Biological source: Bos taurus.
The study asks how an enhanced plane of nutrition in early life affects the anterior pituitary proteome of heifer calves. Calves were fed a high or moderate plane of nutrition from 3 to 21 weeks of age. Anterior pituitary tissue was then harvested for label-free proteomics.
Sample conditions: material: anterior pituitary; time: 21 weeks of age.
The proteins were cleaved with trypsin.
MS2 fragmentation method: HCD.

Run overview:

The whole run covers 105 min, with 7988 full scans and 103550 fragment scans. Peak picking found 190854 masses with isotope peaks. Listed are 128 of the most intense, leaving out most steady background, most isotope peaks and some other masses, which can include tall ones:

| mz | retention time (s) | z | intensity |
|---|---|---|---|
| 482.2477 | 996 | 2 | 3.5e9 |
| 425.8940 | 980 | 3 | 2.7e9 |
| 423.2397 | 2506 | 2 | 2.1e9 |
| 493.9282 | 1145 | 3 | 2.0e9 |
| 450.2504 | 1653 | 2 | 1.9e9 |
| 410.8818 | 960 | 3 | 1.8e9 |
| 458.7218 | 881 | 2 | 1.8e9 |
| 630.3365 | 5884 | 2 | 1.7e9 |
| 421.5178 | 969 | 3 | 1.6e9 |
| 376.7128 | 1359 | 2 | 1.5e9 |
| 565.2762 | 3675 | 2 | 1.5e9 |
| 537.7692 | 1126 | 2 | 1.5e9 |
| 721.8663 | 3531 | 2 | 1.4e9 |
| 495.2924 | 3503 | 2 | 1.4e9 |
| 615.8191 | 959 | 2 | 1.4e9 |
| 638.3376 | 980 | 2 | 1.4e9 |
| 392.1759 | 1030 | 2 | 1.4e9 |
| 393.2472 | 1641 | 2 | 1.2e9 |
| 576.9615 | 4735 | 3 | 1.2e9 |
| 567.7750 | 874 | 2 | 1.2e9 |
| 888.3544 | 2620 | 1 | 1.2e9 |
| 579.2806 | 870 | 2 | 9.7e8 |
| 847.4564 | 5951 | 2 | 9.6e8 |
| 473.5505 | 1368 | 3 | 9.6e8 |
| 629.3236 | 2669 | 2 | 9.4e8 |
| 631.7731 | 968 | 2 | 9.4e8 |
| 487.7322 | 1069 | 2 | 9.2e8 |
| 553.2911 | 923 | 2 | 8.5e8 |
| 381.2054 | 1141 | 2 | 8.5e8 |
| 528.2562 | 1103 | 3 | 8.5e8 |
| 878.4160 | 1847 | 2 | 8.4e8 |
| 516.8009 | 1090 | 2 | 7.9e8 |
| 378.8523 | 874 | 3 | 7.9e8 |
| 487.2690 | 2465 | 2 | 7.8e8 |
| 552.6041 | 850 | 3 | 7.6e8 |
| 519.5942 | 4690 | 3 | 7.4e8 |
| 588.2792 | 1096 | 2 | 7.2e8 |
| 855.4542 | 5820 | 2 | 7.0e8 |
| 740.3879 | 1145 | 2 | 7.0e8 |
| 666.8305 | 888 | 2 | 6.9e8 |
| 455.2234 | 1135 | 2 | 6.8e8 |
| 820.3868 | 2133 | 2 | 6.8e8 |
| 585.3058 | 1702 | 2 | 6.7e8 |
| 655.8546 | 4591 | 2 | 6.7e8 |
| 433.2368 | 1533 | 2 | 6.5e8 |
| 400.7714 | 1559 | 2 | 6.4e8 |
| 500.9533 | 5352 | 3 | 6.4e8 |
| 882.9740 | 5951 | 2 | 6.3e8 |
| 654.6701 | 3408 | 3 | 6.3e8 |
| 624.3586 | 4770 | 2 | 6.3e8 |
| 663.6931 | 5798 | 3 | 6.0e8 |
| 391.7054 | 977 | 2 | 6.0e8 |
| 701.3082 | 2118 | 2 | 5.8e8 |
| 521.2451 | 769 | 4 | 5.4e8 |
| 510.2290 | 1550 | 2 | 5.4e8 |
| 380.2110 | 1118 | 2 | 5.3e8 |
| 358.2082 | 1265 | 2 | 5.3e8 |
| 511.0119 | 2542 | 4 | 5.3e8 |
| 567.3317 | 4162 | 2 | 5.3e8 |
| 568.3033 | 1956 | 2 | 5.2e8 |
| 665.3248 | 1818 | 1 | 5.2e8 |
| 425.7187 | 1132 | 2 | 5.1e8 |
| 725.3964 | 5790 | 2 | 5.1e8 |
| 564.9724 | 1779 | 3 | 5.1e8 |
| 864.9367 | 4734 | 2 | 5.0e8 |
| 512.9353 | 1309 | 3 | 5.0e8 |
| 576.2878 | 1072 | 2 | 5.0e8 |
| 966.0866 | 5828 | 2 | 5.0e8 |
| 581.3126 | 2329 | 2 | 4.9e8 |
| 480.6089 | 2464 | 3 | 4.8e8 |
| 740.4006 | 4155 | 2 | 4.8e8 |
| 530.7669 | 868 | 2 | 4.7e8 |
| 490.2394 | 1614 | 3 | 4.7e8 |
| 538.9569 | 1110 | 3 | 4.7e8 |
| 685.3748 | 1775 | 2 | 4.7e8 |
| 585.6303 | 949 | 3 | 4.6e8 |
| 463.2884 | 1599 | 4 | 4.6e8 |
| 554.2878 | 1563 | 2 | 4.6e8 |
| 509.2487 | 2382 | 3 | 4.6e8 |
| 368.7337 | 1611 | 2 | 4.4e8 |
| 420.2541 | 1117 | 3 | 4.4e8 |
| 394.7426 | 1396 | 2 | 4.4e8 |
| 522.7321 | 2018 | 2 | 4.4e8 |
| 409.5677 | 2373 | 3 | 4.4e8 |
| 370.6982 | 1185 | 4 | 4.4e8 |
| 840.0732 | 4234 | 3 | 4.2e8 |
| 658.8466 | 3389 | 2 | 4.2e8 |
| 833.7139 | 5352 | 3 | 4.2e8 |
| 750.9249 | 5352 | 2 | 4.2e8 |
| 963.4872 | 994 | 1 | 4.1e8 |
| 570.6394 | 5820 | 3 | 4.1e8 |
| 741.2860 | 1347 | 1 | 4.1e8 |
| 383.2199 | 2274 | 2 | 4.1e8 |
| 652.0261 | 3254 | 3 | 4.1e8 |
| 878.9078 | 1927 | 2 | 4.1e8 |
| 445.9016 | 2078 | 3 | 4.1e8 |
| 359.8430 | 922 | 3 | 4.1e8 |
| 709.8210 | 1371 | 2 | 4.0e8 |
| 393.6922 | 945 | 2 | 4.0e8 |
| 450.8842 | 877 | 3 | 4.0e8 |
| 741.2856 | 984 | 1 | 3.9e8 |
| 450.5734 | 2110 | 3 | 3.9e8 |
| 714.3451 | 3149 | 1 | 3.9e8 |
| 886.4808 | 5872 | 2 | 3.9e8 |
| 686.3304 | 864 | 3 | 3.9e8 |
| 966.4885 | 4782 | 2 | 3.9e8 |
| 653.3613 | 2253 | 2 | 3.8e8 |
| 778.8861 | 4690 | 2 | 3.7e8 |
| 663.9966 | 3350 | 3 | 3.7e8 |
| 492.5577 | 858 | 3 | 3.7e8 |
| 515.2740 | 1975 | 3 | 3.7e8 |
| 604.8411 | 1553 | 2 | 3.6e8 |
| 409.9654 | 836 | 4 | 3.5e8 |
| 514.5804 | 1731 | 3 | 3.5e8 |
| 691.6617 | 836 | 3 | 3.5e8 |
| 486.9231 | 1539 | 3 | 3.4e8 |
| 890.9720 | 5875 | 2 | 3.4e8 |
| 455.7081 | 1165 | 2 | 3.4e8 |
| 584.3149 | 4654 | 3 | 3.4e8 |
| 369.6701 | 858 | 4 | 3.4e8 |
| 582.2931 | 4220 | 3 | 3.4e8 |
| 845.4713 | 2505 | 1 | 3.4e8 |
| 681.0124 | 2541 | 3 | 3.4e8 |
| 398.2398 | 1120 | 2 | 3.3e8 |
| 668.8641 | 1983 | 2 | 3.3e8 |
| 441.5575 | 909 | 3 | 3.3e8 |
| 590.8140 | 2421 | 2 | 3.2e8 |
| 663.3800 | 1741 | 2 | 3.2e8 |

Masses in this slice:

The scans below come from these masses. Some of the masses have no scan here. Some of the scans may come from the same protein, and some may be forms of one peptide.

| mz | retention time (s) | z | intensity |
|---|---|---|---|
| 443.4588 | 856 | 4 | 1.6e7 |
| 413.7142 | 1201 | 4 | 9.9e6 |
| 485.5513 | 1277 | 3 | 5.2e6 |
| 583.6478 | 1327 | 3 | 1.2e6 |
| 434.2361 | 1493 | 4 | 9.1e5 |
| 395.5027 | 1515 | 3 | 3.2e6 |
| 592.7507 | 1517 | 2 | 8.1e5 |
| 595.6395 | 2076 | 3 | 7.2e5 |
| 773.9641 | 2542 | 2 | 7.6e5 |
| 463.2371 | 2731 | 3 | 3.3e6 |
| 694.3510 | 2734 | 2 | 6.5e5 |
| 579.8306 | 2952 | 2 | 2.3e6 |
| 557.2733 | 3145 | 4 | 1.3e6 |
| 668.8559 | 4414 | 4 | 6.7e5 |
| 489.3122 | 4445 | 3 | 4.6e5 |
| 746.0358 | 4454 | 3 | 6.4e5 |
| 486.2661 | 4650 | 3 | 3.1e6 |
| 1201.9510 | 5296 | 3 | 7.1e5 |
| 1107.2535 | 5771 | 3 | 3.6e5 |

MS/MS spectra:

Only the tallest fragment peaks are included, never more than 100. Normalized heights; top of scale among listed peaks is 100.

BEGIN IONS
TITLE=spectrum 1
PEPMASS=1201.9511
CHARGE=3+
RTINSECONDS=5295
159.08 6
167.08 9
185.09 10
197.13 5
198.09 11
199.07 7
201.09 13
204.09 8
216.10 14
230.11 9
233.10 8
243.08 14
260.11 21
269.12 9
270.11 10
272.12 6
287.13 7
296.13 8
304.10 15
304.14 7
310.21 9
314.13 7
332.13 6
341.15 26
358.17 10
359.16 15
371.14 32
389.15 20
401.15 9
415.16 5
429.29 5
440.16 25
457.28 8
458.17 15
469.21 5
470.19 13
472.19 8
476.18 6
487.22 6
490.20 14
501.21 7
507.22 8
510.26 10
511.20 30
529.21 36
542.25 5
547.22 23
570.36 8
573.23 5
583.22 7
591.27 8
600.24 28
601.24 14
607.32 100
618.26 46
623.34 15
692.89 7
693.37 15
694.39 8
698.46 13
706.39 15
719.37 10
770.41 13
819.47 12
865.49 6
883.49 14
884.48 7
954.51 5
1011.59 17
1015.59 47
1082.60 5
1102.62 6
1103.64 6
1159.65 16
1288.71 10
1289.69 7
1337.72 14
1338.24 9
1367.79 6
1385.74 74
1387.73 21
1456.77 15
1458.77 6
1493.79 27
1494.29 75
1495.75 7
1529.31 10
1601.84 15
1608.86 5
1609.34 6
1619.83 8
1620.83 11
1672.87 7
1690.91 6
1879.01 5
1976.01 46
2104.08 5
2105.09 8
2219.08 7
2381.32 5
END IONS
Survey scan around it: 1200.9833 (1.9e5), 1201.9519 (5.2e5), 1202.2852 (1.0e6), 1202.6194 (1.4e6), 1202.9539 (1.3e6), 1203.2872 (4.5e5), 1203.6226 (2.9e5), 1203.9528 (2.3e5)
What each peak is: y4+ 510.26 | y5+ 607.32 | y6+ 706.39 | y7+ 819.47 | y9+ 1015.59 | y10+ 1102.62 | y11+ 1159.65 | y12+ 1288.71 | y13+ 1385.74 | y13++ 693.37 | y14+ 1456.77 | y15+ 1619.83 | y16+ 1690.91 | y19+ 1976.01 | y20+ 2104.08 | y28++ 1493.79 | y29++ 1529.31 | b3+ 389.15 | b4+ 476.18 | b5+ 547.22 | b6+ 618.26 | b21+ 2219.08 | y15-H2O+ 1601.84 | y16-H2O+ 1672.87 | b2-H2O+ 243.08 | b3-H2O+ 371.14 | b4-H2O+ 458.17 | b5-H2O+ 529.21 | b6-H2O+ 600.24 | b6-NH3+ 601.24 | a2+ 233.10 | int SA 159.08 | int PS-H2O 167.08 | int PS 185.09 | int PV 197.13 | int QS-H2O 198.09 | int QS 216.10 | int SAA 230.11 | int MQ 260.11 | int QSA-H2O 269.12 | int QSA 287.13 | int PSE-H2O 296.13 | int PSE 314.13 | int QSAA 358.17 | int PVLF 457.28 | int PSTAYA 591.27 | int PSEPVL 623.34 | int PVLFLK 698.46 | y28++ 13C 1494.29 | y15+ 13C 1620.83 | y20+ 13C 2105.09
Likeliest peptide: EMQSAAPSEPVLFLKPSTAYAPEGSPVLVPAYTR, probability 0.99

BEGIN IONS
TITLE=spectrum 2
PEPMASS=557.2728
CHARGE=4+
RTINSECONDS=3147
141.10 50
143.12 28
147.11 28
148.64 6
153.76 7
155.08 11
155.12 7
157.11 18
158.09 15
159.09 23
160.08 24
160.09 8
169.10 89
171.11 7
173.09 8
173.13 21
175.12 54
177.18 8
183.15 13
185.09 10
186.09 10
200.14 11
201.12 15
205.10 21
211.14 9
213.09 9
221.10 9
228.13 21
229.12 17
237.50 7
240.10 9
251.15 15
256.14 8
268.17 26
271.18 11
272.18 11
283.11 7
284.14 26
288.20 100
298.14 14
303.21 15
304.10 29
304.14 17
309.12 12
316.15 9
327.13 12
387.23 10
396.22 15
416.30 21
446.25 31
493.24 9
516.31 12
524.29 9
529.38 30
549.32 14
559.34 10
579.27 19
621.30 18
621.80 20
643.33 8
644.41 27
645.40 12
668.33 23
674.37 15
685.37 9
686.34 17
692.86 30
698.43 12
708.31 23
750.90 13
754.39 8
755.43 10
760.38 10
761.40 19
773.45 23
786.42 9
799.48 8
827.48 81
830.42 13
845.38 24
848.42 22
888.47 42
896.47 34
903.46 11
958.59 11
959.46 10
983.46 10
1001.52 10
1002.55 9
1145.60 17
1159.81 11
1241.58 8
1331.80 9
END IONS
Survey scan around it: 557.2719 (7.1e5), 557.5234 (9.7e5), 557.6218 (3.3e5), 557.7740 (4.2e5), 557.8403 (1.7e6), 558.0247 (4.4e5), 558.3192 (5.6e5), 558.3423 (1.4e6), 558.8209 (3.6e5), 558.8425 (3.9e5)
What each peak is: y1+ 175.12 | y2+ 288.20 | y4+ 579.27 | y5+ 708.31 | y6+ 845.38 | y9+ 1241.58 | y9++ 621.30 | b4+ 446.25 | b5+ 559.34 | b6+ 674.37 | b7+ 761.40 | b8+ 848.42 | b9++ 493.24 | y1-H2O+ 157.11 | y1-NH3+ 158.09 | y2-NH3+ 271.18 | b8-H2O+ 830.42 | int IDS-H2O 298.14 | int IDS 316.15 | Imm-W 159.09 | y9++ 13C 621.80
Likeliest peptide: RAFAIDSSHPWLHEC[+57.0215]MIR, probability 0.99

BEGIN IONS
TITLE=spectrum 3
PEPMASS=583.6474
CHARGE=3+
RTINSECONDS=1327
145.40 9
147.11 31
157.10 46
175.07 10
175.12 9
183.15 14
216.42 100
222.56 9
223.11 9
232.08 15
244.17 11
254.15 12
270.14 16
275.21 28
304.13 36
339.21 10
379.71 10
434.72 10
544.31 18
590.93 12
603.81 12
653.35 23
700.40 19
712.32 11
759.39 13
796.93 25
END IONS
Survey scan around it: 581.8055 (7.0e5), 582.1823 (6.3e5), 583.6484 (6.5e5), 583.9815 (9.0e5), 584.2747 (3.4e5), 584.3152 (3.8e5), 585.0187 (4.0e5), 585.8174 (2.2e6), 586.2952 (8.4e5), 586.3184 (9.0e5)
What each peak is: y1+ 147.11 | y2+ 275.21 | y5+ 544.31 | y8+ 759.39 | y13++ 603.81 | y14++ 653.35 | y17++ 796.93 | b2+ 157.10 | int VGP 254.15
Likeliest peptide: GVSSLVGPHGVGASPGDKK, probability 0.90

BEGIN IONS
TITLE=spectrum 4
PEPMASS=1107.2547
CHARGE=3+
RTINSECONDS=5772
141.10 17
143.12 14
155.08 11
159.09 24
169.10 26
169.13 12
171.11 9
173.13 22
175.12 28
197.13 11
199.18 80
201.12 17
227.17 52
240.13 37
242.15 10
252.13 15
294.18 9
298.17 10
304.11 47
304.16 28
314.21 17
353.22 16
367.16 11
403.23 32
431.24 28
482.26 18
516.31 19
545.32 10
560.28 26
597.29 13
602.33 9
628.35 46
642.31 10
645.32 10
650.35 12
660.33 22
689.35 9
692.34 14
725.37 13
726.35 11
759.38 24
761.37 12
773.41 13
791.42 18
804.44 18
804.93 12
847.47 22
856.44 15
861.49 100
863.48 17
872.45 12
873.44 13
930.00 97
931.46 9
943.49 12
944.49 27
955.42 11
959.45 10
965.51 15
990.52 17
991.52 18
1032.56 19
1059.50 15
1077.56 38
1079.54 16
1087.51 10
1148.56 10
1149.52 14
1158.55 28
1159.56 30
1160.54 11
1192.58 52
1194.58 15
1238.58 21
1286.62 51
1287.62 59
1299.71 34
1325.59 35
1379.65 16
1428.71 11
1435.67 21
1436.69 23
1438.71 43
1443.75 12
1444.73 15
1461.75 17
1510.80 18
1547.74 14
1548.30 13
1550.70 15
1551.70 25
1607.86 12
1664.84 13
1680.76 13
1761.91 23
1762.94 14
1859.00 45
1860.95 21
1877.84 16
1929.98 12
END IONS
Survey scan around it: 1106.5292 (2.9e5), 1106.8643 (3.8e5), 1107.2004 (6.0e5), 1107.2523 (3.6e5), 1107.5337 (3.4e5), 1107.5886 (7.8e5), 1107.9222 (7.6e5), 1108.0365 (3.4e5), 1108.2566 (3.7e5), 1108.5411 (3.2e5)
What each peak is: y2+ 294.18 | y3+ 431.24 | y7+ 847.47 | y9+ 1032.56 | y12+ 1299.71 | y12++ 650.35 | y14+ 1510.80 | y15+ 1607.86 | y15++ 804.44 | y18+ 1859.00 | y18++ 930.00 | y19++ 965.51 | b2+ 227.17 | b3+ 314.21 | b7+ 660.33 | b8+ 773.41 | b14+ 1461.75 | b7-H2O+ 642.31 | b9-H2O+ 856.44 | b14-H2O+ 1443.75 | b14-NH3+ 1444.73 | a2+ 199.18 | int PPG 252.13 | int PPGPPN 560.28
Likeliest peptide: LLSSGSDLTLQFQAPPGPPNPGLGQGFVLHFK, probability 0.90
Likely interfering peptide: TVC[+57.0215]IYGHLDVQPAALEDGWDSEPFTLVER, charge 3, m/z 1106.53; its peaks: y1+ 175.12 | b2+ 201.12 | y2+ 304.16 | y4+ 516.31 | y7+ 861.49 | y8+ 990.52 | b9+ 1059.50 | y9+ 1077.56 | b10+ 1158.55 | y10+ 1192.58 | b11+ 1286.62 | y13+ 1550.70

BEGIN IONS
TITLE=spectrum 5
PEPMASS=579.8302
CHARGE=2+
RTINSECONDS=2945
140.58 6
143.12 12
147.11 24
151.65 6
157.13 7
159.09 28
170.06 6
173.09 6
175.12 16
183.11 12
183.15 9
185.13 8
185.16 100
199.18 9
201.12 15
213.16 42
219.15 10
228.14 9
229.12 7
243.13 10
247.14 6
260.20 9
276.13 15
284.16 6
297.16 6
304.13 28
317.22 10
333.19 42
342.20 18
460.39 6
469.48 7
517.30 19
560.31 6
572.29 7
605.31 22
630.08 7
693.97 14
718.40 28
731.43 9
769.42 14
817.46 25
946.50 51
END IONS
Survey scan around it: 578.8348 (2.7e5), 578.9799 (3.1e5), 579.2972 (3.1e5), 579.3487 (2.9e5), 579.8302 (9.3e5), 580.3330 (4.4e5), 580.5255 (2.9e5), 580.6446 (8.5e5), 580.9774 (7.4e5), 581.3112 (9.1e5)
What each peak is: y1+ 147.11 | y3+ 317.22 | y5+ 605.31 | y6+ 718.40 | y7+ 817.46 | y8+ 946.50 | b2+ 213.16 | b3+ 342.20 | a2+ 185.16 | int VE-CO 201.12 | int VE 229.12
Likeliest peptide: LVEVLC[+57.0215]QAVK, probability 0.99

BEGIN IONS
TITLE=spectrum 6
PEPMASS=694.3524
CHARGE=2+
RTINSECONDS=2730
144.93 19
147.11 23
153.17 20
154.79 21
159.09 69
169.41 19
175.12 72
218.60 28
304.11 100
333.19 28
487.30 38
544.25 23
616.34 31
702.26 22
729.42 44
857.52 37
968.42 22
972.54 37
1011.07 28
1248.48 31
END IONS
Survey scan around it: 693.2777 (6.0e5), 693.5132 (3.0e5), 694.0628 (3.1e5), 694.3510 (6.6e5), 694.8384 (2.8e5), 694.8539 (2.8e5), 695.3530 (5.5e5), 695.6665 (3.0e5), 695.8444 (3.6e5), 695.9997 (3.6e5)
What each peak is: y1+ 175.12 | y5+ 487.30 | y6+ 616.34 | y7+ 729.42 | y8+ 857.52 | y9+ 972.54 | Imm-W 159.09
Likeliest peptide: NDWDKLEGVGVR, probability 0.99

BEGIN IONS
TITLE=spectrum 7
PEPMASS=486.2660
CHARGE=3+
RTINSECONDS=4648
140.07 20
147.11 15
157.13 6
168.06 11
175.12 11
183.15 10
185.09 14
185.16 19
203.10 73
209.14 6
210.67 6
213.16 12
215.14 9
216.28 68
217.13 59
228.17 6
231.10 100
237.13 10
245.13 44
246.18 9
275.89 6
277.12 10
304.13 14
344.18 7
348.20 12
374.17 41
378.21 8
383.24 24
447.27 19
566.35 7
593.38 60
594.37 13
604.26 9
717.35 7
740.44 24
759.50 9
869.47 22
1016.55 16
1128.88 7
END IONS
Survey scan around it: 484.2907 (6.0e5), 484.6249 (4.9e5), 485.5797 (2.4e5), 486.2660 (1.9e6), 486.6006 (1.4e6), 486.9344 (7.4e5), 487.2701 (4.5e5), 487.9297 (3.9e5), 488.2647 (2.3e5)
What each peak is: y1+ 147.11 | y2+ 246.18 | y3+ 383.24 | y5+ 593.38 | y6+ 740.44 | y7+ 869.47 | y8+ 1016.55 | b2+ 231.10 | b3+ 344.18 | b6+ 717.35 | y2-H2O+ 228.17 | a2+ 203.10 | int HV-CO 209.14 | int PF-CO 217.13 | int HV 237.13 | int PF 245.13 | int FE 277.12 | int PLH 348.20 | int PFE 374.17 | int PLHV 447.27
Likeliest peptide: TEIPFEFPLHVK, probability 0.99

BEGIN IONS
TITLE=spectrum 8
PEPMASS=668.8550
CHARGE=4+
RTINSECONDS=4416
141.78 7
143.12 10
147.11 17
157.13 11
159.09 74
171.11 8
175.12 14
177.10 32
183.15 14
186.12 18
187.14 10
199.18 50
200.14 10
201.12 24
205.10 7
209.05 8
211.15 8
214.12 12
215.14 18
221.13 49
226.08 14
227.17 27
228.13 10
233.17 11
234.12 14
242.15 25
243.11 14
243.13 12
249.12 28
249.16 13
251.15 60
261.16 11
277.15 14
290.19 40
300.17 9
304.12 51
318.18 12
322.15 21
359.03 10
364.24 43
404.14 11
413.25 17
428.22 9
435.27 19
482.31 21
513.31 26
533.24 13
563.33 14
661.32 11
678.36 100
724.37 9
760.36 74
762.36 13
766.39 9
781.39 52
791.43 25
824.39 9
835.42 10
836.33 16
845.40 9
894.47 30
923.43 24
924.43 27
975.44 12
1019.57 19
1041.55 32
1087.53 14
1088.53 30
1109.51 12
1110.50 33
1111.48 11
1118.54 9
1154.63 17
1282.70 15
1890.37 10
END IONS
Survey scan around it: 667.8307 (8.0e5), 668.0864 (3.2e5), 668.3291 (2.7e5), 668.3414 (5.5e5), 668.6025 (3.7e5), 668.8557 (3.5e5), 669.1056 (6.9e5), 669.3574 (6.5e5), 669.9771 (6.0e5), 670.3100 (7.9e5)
What each peak is: y1+ 147.11 | y6+ 724.37 | y7+ 781.39 | y8+ 894.47 | y9+ 1041.55 | y10+ 1154.63 | y11+ 1282.70 | b2+ 251.15 | b3+ 364.24 | b4+ 435.27 | b5+ 563.33 | b6+ 678.36 | b7+ 791.43 | b6-NH3+ 661.32 | int FLG 318.18 | int IAQD 428.22
Likeliest peptide: LHIAQDINQENLQLFLGSYNGRK with an M+1 precursor, probability 0.99

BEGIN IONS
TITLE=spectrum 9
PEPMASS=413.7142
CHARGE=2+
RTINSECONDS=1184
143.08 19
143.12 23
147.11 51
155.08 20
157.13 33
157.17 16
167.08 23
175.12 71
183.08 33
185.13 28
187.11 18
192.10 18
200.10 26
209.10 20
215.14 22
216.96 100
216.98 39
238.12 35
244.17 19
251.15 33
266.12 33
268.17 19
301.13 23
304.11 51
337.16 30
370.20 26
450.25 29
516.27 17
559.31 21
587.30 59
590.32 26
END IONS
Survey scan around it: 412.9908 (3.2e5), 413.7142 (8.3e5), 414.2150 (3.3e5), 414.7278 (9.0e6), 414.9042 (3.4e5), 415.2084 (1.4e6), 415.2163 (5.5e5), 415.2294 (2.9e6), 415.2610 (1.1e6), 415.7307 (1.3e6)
What each peak is: no assignments
Likeliest peptide: unidentified

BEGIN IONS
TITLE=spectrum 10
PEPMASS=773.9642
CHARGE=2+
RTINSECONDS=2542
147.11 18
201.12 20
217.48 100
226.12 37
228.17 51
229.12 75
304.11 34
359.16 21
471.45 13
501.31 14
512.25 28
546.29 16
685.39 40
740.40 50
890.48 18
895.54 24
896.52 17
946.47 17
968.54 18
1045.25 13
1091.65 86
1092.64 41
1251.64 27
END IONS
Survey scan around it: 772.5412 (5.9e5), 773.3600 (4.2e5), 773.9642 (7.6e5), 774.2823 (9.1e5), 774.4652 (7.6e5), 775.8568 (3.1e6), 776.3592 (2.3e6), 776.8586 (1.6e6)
What each peak is: y1+ 147.11 | y5+ 501.31 | y7+ 685.39 | y9+ 895.54 | y11+ 1091.65 | b2+ 229.12 | a2+ 201.12
Likeliest peptide: EVVKPVPIPSPAVSK, probability 0.90

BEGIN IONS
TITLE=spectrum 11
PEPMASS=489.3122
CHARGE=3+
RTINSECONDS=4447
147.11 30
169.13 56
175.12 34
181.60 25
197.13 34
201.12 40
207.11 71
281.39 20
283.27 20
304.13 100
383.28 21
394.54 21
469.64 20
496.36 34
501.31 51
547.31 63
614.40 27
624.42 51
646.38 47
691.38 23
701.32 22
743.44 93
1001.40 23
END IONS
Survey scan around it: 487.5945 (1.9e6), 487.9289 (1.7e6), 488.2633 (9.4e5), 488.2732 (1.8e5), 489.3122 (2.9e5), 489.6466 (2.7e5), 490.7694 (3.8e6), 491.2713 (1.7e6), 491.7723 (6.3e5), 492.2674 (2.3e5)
What each peak is: y1+ 175.12 | y4+ 501.31 | y5+ 614.40 | y6+ 743.44 | b3+ 383.28 | b4+ 496.36 | b5+ 624.42
Likeliest peptide: RILLQVEILNVR, probability 0.99

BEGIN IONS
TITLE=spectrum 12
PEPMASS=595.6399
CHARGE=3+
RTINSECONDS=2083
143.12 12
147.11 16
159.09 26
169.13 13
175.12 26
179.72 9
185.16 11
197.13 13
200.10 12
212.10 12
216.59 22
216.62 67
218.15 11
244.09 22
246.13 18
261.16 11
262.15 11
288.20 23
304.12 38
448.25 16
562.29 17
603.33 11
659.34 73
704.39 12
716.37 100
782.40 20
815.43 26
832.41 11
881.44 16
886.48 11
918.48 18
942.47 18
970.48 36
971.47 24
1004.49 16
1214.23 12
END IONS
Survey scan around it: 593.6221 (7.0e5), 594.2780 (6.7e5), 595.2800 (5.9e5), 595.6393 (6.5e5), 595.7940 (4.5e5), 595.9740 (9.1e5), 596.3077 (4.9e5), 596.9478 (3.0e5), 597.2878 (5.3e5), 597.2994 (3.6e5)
What each peak is: y1+ 175.12 | y2+ 262.15 | y4+ 448.25 | y5+ 562.29 | y6+ 659.34 | y7+ 716.37 | y8+ 815.43 | y9+ 886.48 | b2+ 244.09 | b9+ 970.48 | b8-H2O+ 881.44 | int PN 212.10
Likeliest peptide: DQPRPAFSAVGPNSVSR, probability 0.99

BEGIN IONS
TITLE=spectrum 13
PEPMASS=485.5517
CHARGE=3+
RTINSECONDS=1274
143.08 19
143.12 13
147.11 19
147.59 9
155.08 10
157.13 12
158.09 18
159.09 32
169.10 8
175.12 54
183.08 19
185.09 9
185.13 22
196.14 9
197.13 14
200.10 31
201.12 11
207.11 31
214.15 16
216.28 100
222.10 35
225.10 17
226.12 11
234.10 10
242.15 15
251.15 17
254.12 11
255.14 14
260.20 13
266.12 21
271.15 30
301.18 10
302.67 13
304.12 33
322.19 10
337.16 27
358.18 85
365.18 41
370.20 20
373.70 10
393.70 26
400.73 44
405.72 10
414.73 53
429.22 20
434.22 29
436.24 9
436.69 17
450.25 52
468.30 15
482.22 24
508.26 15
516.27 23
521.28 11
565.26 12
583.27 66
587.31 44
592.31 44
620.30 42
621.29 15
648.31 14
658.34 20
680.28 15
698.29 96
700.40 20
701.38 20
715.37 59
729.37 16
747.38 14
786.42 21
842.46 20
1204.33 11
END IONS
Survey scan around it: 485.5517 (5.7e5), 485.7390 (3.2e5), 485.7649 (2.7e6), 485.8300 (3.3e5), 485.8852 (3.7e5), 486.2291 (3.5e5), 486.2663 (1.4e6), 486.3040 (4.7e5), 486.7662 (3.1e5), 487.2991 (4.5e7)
What each peak is: y1+ 175.12 | y2+ 322.19 | y3+ 482.22 | y4+ 583.27 | y5+ 698.29 | b2+ 271.15 | b3+ 434.22 | b4+ 620.30 | b6++ 436.69 | y1-NH3+ 158.09 | y4-H2O+ 565.26 | y5-H2O+ 680.28 | b2-NH3+ 254.12 | Imm-W 159.09
Likeliest peptide: NRYWHDTC[+57.0215]FR, probability 0.99

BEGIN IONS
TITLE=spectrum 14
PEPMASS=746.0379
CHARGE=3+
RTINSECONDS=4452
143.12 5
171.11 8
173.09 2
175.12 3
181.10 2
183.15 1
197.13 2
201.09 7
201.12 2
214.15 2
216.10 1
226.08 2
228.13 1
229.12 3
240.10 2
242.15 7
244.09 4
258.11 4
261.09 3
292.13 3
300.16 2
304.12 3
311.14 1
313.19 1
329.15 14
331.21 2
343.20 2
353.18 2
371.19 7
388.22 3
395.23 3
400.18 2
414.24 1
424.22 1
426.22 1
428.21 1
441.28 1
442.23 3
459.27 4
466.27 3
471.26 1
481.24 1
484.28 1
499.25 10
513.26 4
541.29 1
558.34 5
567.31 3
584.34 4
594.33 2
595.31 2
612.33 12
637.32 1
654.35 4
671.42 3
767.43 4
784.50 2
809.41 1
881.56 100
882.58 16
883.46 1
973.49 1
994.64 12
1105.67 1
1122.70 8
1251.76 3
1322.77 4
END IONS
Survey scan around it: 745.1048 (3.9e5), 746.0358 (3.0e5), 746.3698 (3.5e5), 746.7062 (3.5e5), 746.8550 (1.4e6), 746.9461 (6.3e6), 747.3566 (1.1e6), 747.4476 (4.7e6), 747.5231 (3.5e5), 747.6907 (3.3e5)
What each peak is: y1+ 175.12 | y3+ 426.22 | y6+ 767.43 | b2+ 292.13
Likeliest peptide: YQLGMLHFSTQYDLLHNR, probability 0.60
Likely interfering peptide: AVAEQIPLLVQGVR, charge 2, m/z 746.95; its peaks: b2+ 171.11 | b3+ 242.15 | y3+ 331.21 | b4+ 371.19 | y4+ 459.27 | b5+ 499.25 | y5+ 558.34 | b6+ 612.33 | y6+ 671.42 | y7+ 784.50 | y8+ 881.56 | y9+ 994.64 | y10+ 1122.70 | y12+ 1322.77

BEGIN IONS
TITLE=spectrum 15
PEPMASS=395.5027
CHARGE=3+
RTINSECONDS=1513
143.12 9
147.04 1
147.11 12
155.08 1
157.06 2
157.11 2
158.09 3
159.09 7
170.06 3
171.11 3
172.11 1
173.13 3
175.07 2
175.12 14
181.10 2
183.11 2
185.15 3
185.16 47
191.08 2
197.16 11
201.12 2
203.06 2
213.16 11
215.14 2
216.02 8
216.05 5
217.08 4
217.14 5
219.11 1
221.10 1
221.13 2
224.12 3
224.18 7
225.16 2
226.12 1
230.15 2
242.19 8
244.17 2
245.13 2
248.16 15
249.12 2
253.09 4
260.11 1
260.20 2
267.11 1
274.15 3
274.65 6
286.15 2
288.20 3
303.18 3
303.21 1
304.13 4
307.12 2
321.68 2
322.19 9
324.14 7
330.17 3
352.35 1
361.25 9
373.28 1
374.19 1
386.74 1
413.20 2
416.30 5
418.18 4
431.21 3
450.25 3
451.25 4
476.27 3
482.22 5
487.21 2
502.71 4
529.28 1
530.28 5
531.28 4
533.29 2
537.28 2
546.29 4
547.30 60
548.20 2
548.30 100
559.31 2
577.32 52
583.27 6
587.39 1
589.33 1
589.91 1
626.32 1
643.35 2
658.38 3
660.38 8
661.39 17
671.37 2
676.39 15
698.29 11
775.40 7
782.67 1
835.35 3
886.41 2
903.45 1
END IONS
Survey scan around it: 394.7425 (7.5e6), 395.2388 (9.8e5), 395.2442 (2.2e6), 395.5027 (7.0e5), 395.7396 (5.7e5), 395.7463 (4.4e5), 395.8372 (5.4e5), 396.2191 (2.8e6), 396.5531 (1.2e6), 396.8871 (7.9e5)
Compared with scan 13, the neutral mass is about 270.15 Da lighter. The peaks in common include that scan's y1+, y2+, y3+, y4+ and y5+.
What each peak is: y1+ 175.12 | y2+ 322.19 | y3+ 482.22 | y4+ 583.27 | y5+ 698.29 | y6+ 835.35 | y6++ 418.18 | b3+ 487.21 | y1-H2O+ 157.11 | y1-NH3+ 158.09 | y7-NH3++ 502.71 | Imm-W 159.09
Likeliest peptide: YWHDTC[+57.0215]FR, probability 0.90

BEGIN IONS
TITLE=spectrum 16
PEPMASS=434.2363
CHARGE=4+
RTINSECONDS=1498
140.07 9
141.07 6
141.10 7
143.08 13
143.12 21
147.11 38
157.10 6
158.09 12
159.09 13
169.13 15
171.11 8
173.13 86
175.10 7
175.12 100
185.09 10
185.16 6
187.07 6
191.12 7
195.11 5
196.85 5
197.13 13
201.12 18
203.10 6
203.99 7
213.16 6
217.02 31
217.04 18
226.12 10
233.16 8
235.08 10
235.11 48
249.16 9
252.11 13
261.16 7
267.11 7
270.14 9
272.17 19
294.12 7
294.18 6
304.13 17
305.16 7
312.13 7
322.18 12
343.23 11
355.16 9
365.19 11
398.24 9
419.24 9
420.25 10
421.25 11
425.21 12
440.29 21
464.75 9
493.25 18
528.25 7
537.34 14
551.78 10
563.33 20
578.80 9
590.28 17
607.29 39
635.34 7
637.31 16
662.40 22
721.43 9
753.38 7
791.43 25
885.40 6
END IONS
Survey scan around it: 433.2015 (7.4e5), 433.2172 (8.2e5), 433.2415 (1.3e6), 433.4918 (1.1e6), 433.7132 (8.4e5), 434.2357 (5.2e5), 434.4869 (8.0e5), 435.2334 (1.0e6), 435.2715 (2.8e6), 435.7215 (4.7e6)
What each peak is: y1+ 147.11 | y3+ 343.23 | y4+ 440.29 | y5+ 537.34 | y7+ 721.43 | y9+++ 322.18 | b3+ 365.19 | b4+ 528.25 | b7+ 885.40
Likeliest peptide: LNHYLEDKPSPPPVK, probability 0.90

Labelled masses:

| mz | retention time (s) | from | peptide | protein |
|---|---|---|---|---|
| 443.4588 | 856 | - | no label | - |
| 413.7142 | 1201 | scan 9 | no label | - |
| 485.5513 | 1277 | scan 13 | NRYWHDTC[+57.0215]FR | FHL1 |
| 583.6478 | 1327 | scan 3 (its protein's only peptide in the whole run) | GVSSLVGPHGVGASPGDKK | DIS3L2 (rests on one peptide) |
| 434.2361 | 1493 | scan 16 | LNHYLEDKPSPPPVK | EXOC8 |
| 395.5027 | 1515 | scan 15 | YWHDTC[+57.0215]FR | FHL1 |
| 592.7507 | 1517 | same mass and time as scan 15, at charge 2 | YWHDTC[+57.0215]FR | FHL1 |
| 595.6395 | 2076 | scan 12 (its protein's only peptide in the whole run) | DQPRPAFSAVGPNSVSR | C1QA (rests on one peptide) |
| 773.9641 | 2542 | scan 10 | EVVKPVPIPSPAVSK | PDLIM5 |
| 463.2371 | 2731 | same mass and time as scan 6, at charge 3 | NDWDKLEGVGVR | PODXL |
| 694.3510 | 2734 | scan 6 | NDWDKLEGVGVR | PODXL |
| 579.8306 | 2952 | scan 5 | LVEVLC[+57.0215]QAVK | PODXL |
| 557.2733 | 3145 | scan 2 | RAFAIDSSHPWLHEC[+57.0215]MIR | NAA15 |
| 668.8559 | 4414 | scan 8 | LHIAQDINQENLQLFLGSYNGRK with an M+1 precursor | NDRG3 |
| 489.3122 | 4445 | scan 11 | RILLQVEILNVR | SEZ6L2 |
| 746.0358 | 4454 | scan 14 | YQLGMLHFSTQYDLLHNR (uncertain) | SYT17, if the peptide is right |
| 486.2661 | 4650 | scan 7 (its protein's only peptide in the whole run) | TEIPFEFPLHVK | VPS26C (rests on one peptide) |
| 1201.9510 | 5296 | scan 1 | EMQSAAPSEPVLFLKPSTAYAPEGSPVLVPAYTR | FAHD1 |
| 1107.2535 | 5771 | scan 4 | LLSSGSDLTLQFQAPPGPPNPGLGQGFVLHFK | SEZ6L2 |

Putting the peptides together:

- Scans 4 and 11: 2 peptides of Seizure 6-like protein 2 (SEZ6L2, Q29RN8). These scans cover residues 564-575 and 605-636 of its 910 residues.
- Scans 5 and 6: 2 peptides of Podocalyxin (PODXL, F1MLI8). These scans cover residues 324-333 and 378-389 of its 505 residues.
- Scans 13 and 15: 2 peptides of Four and a half LIM domains protein 1 (FHL1, A0AAA9S5Q9). These scans cover residues 77-86 of its 299 residues.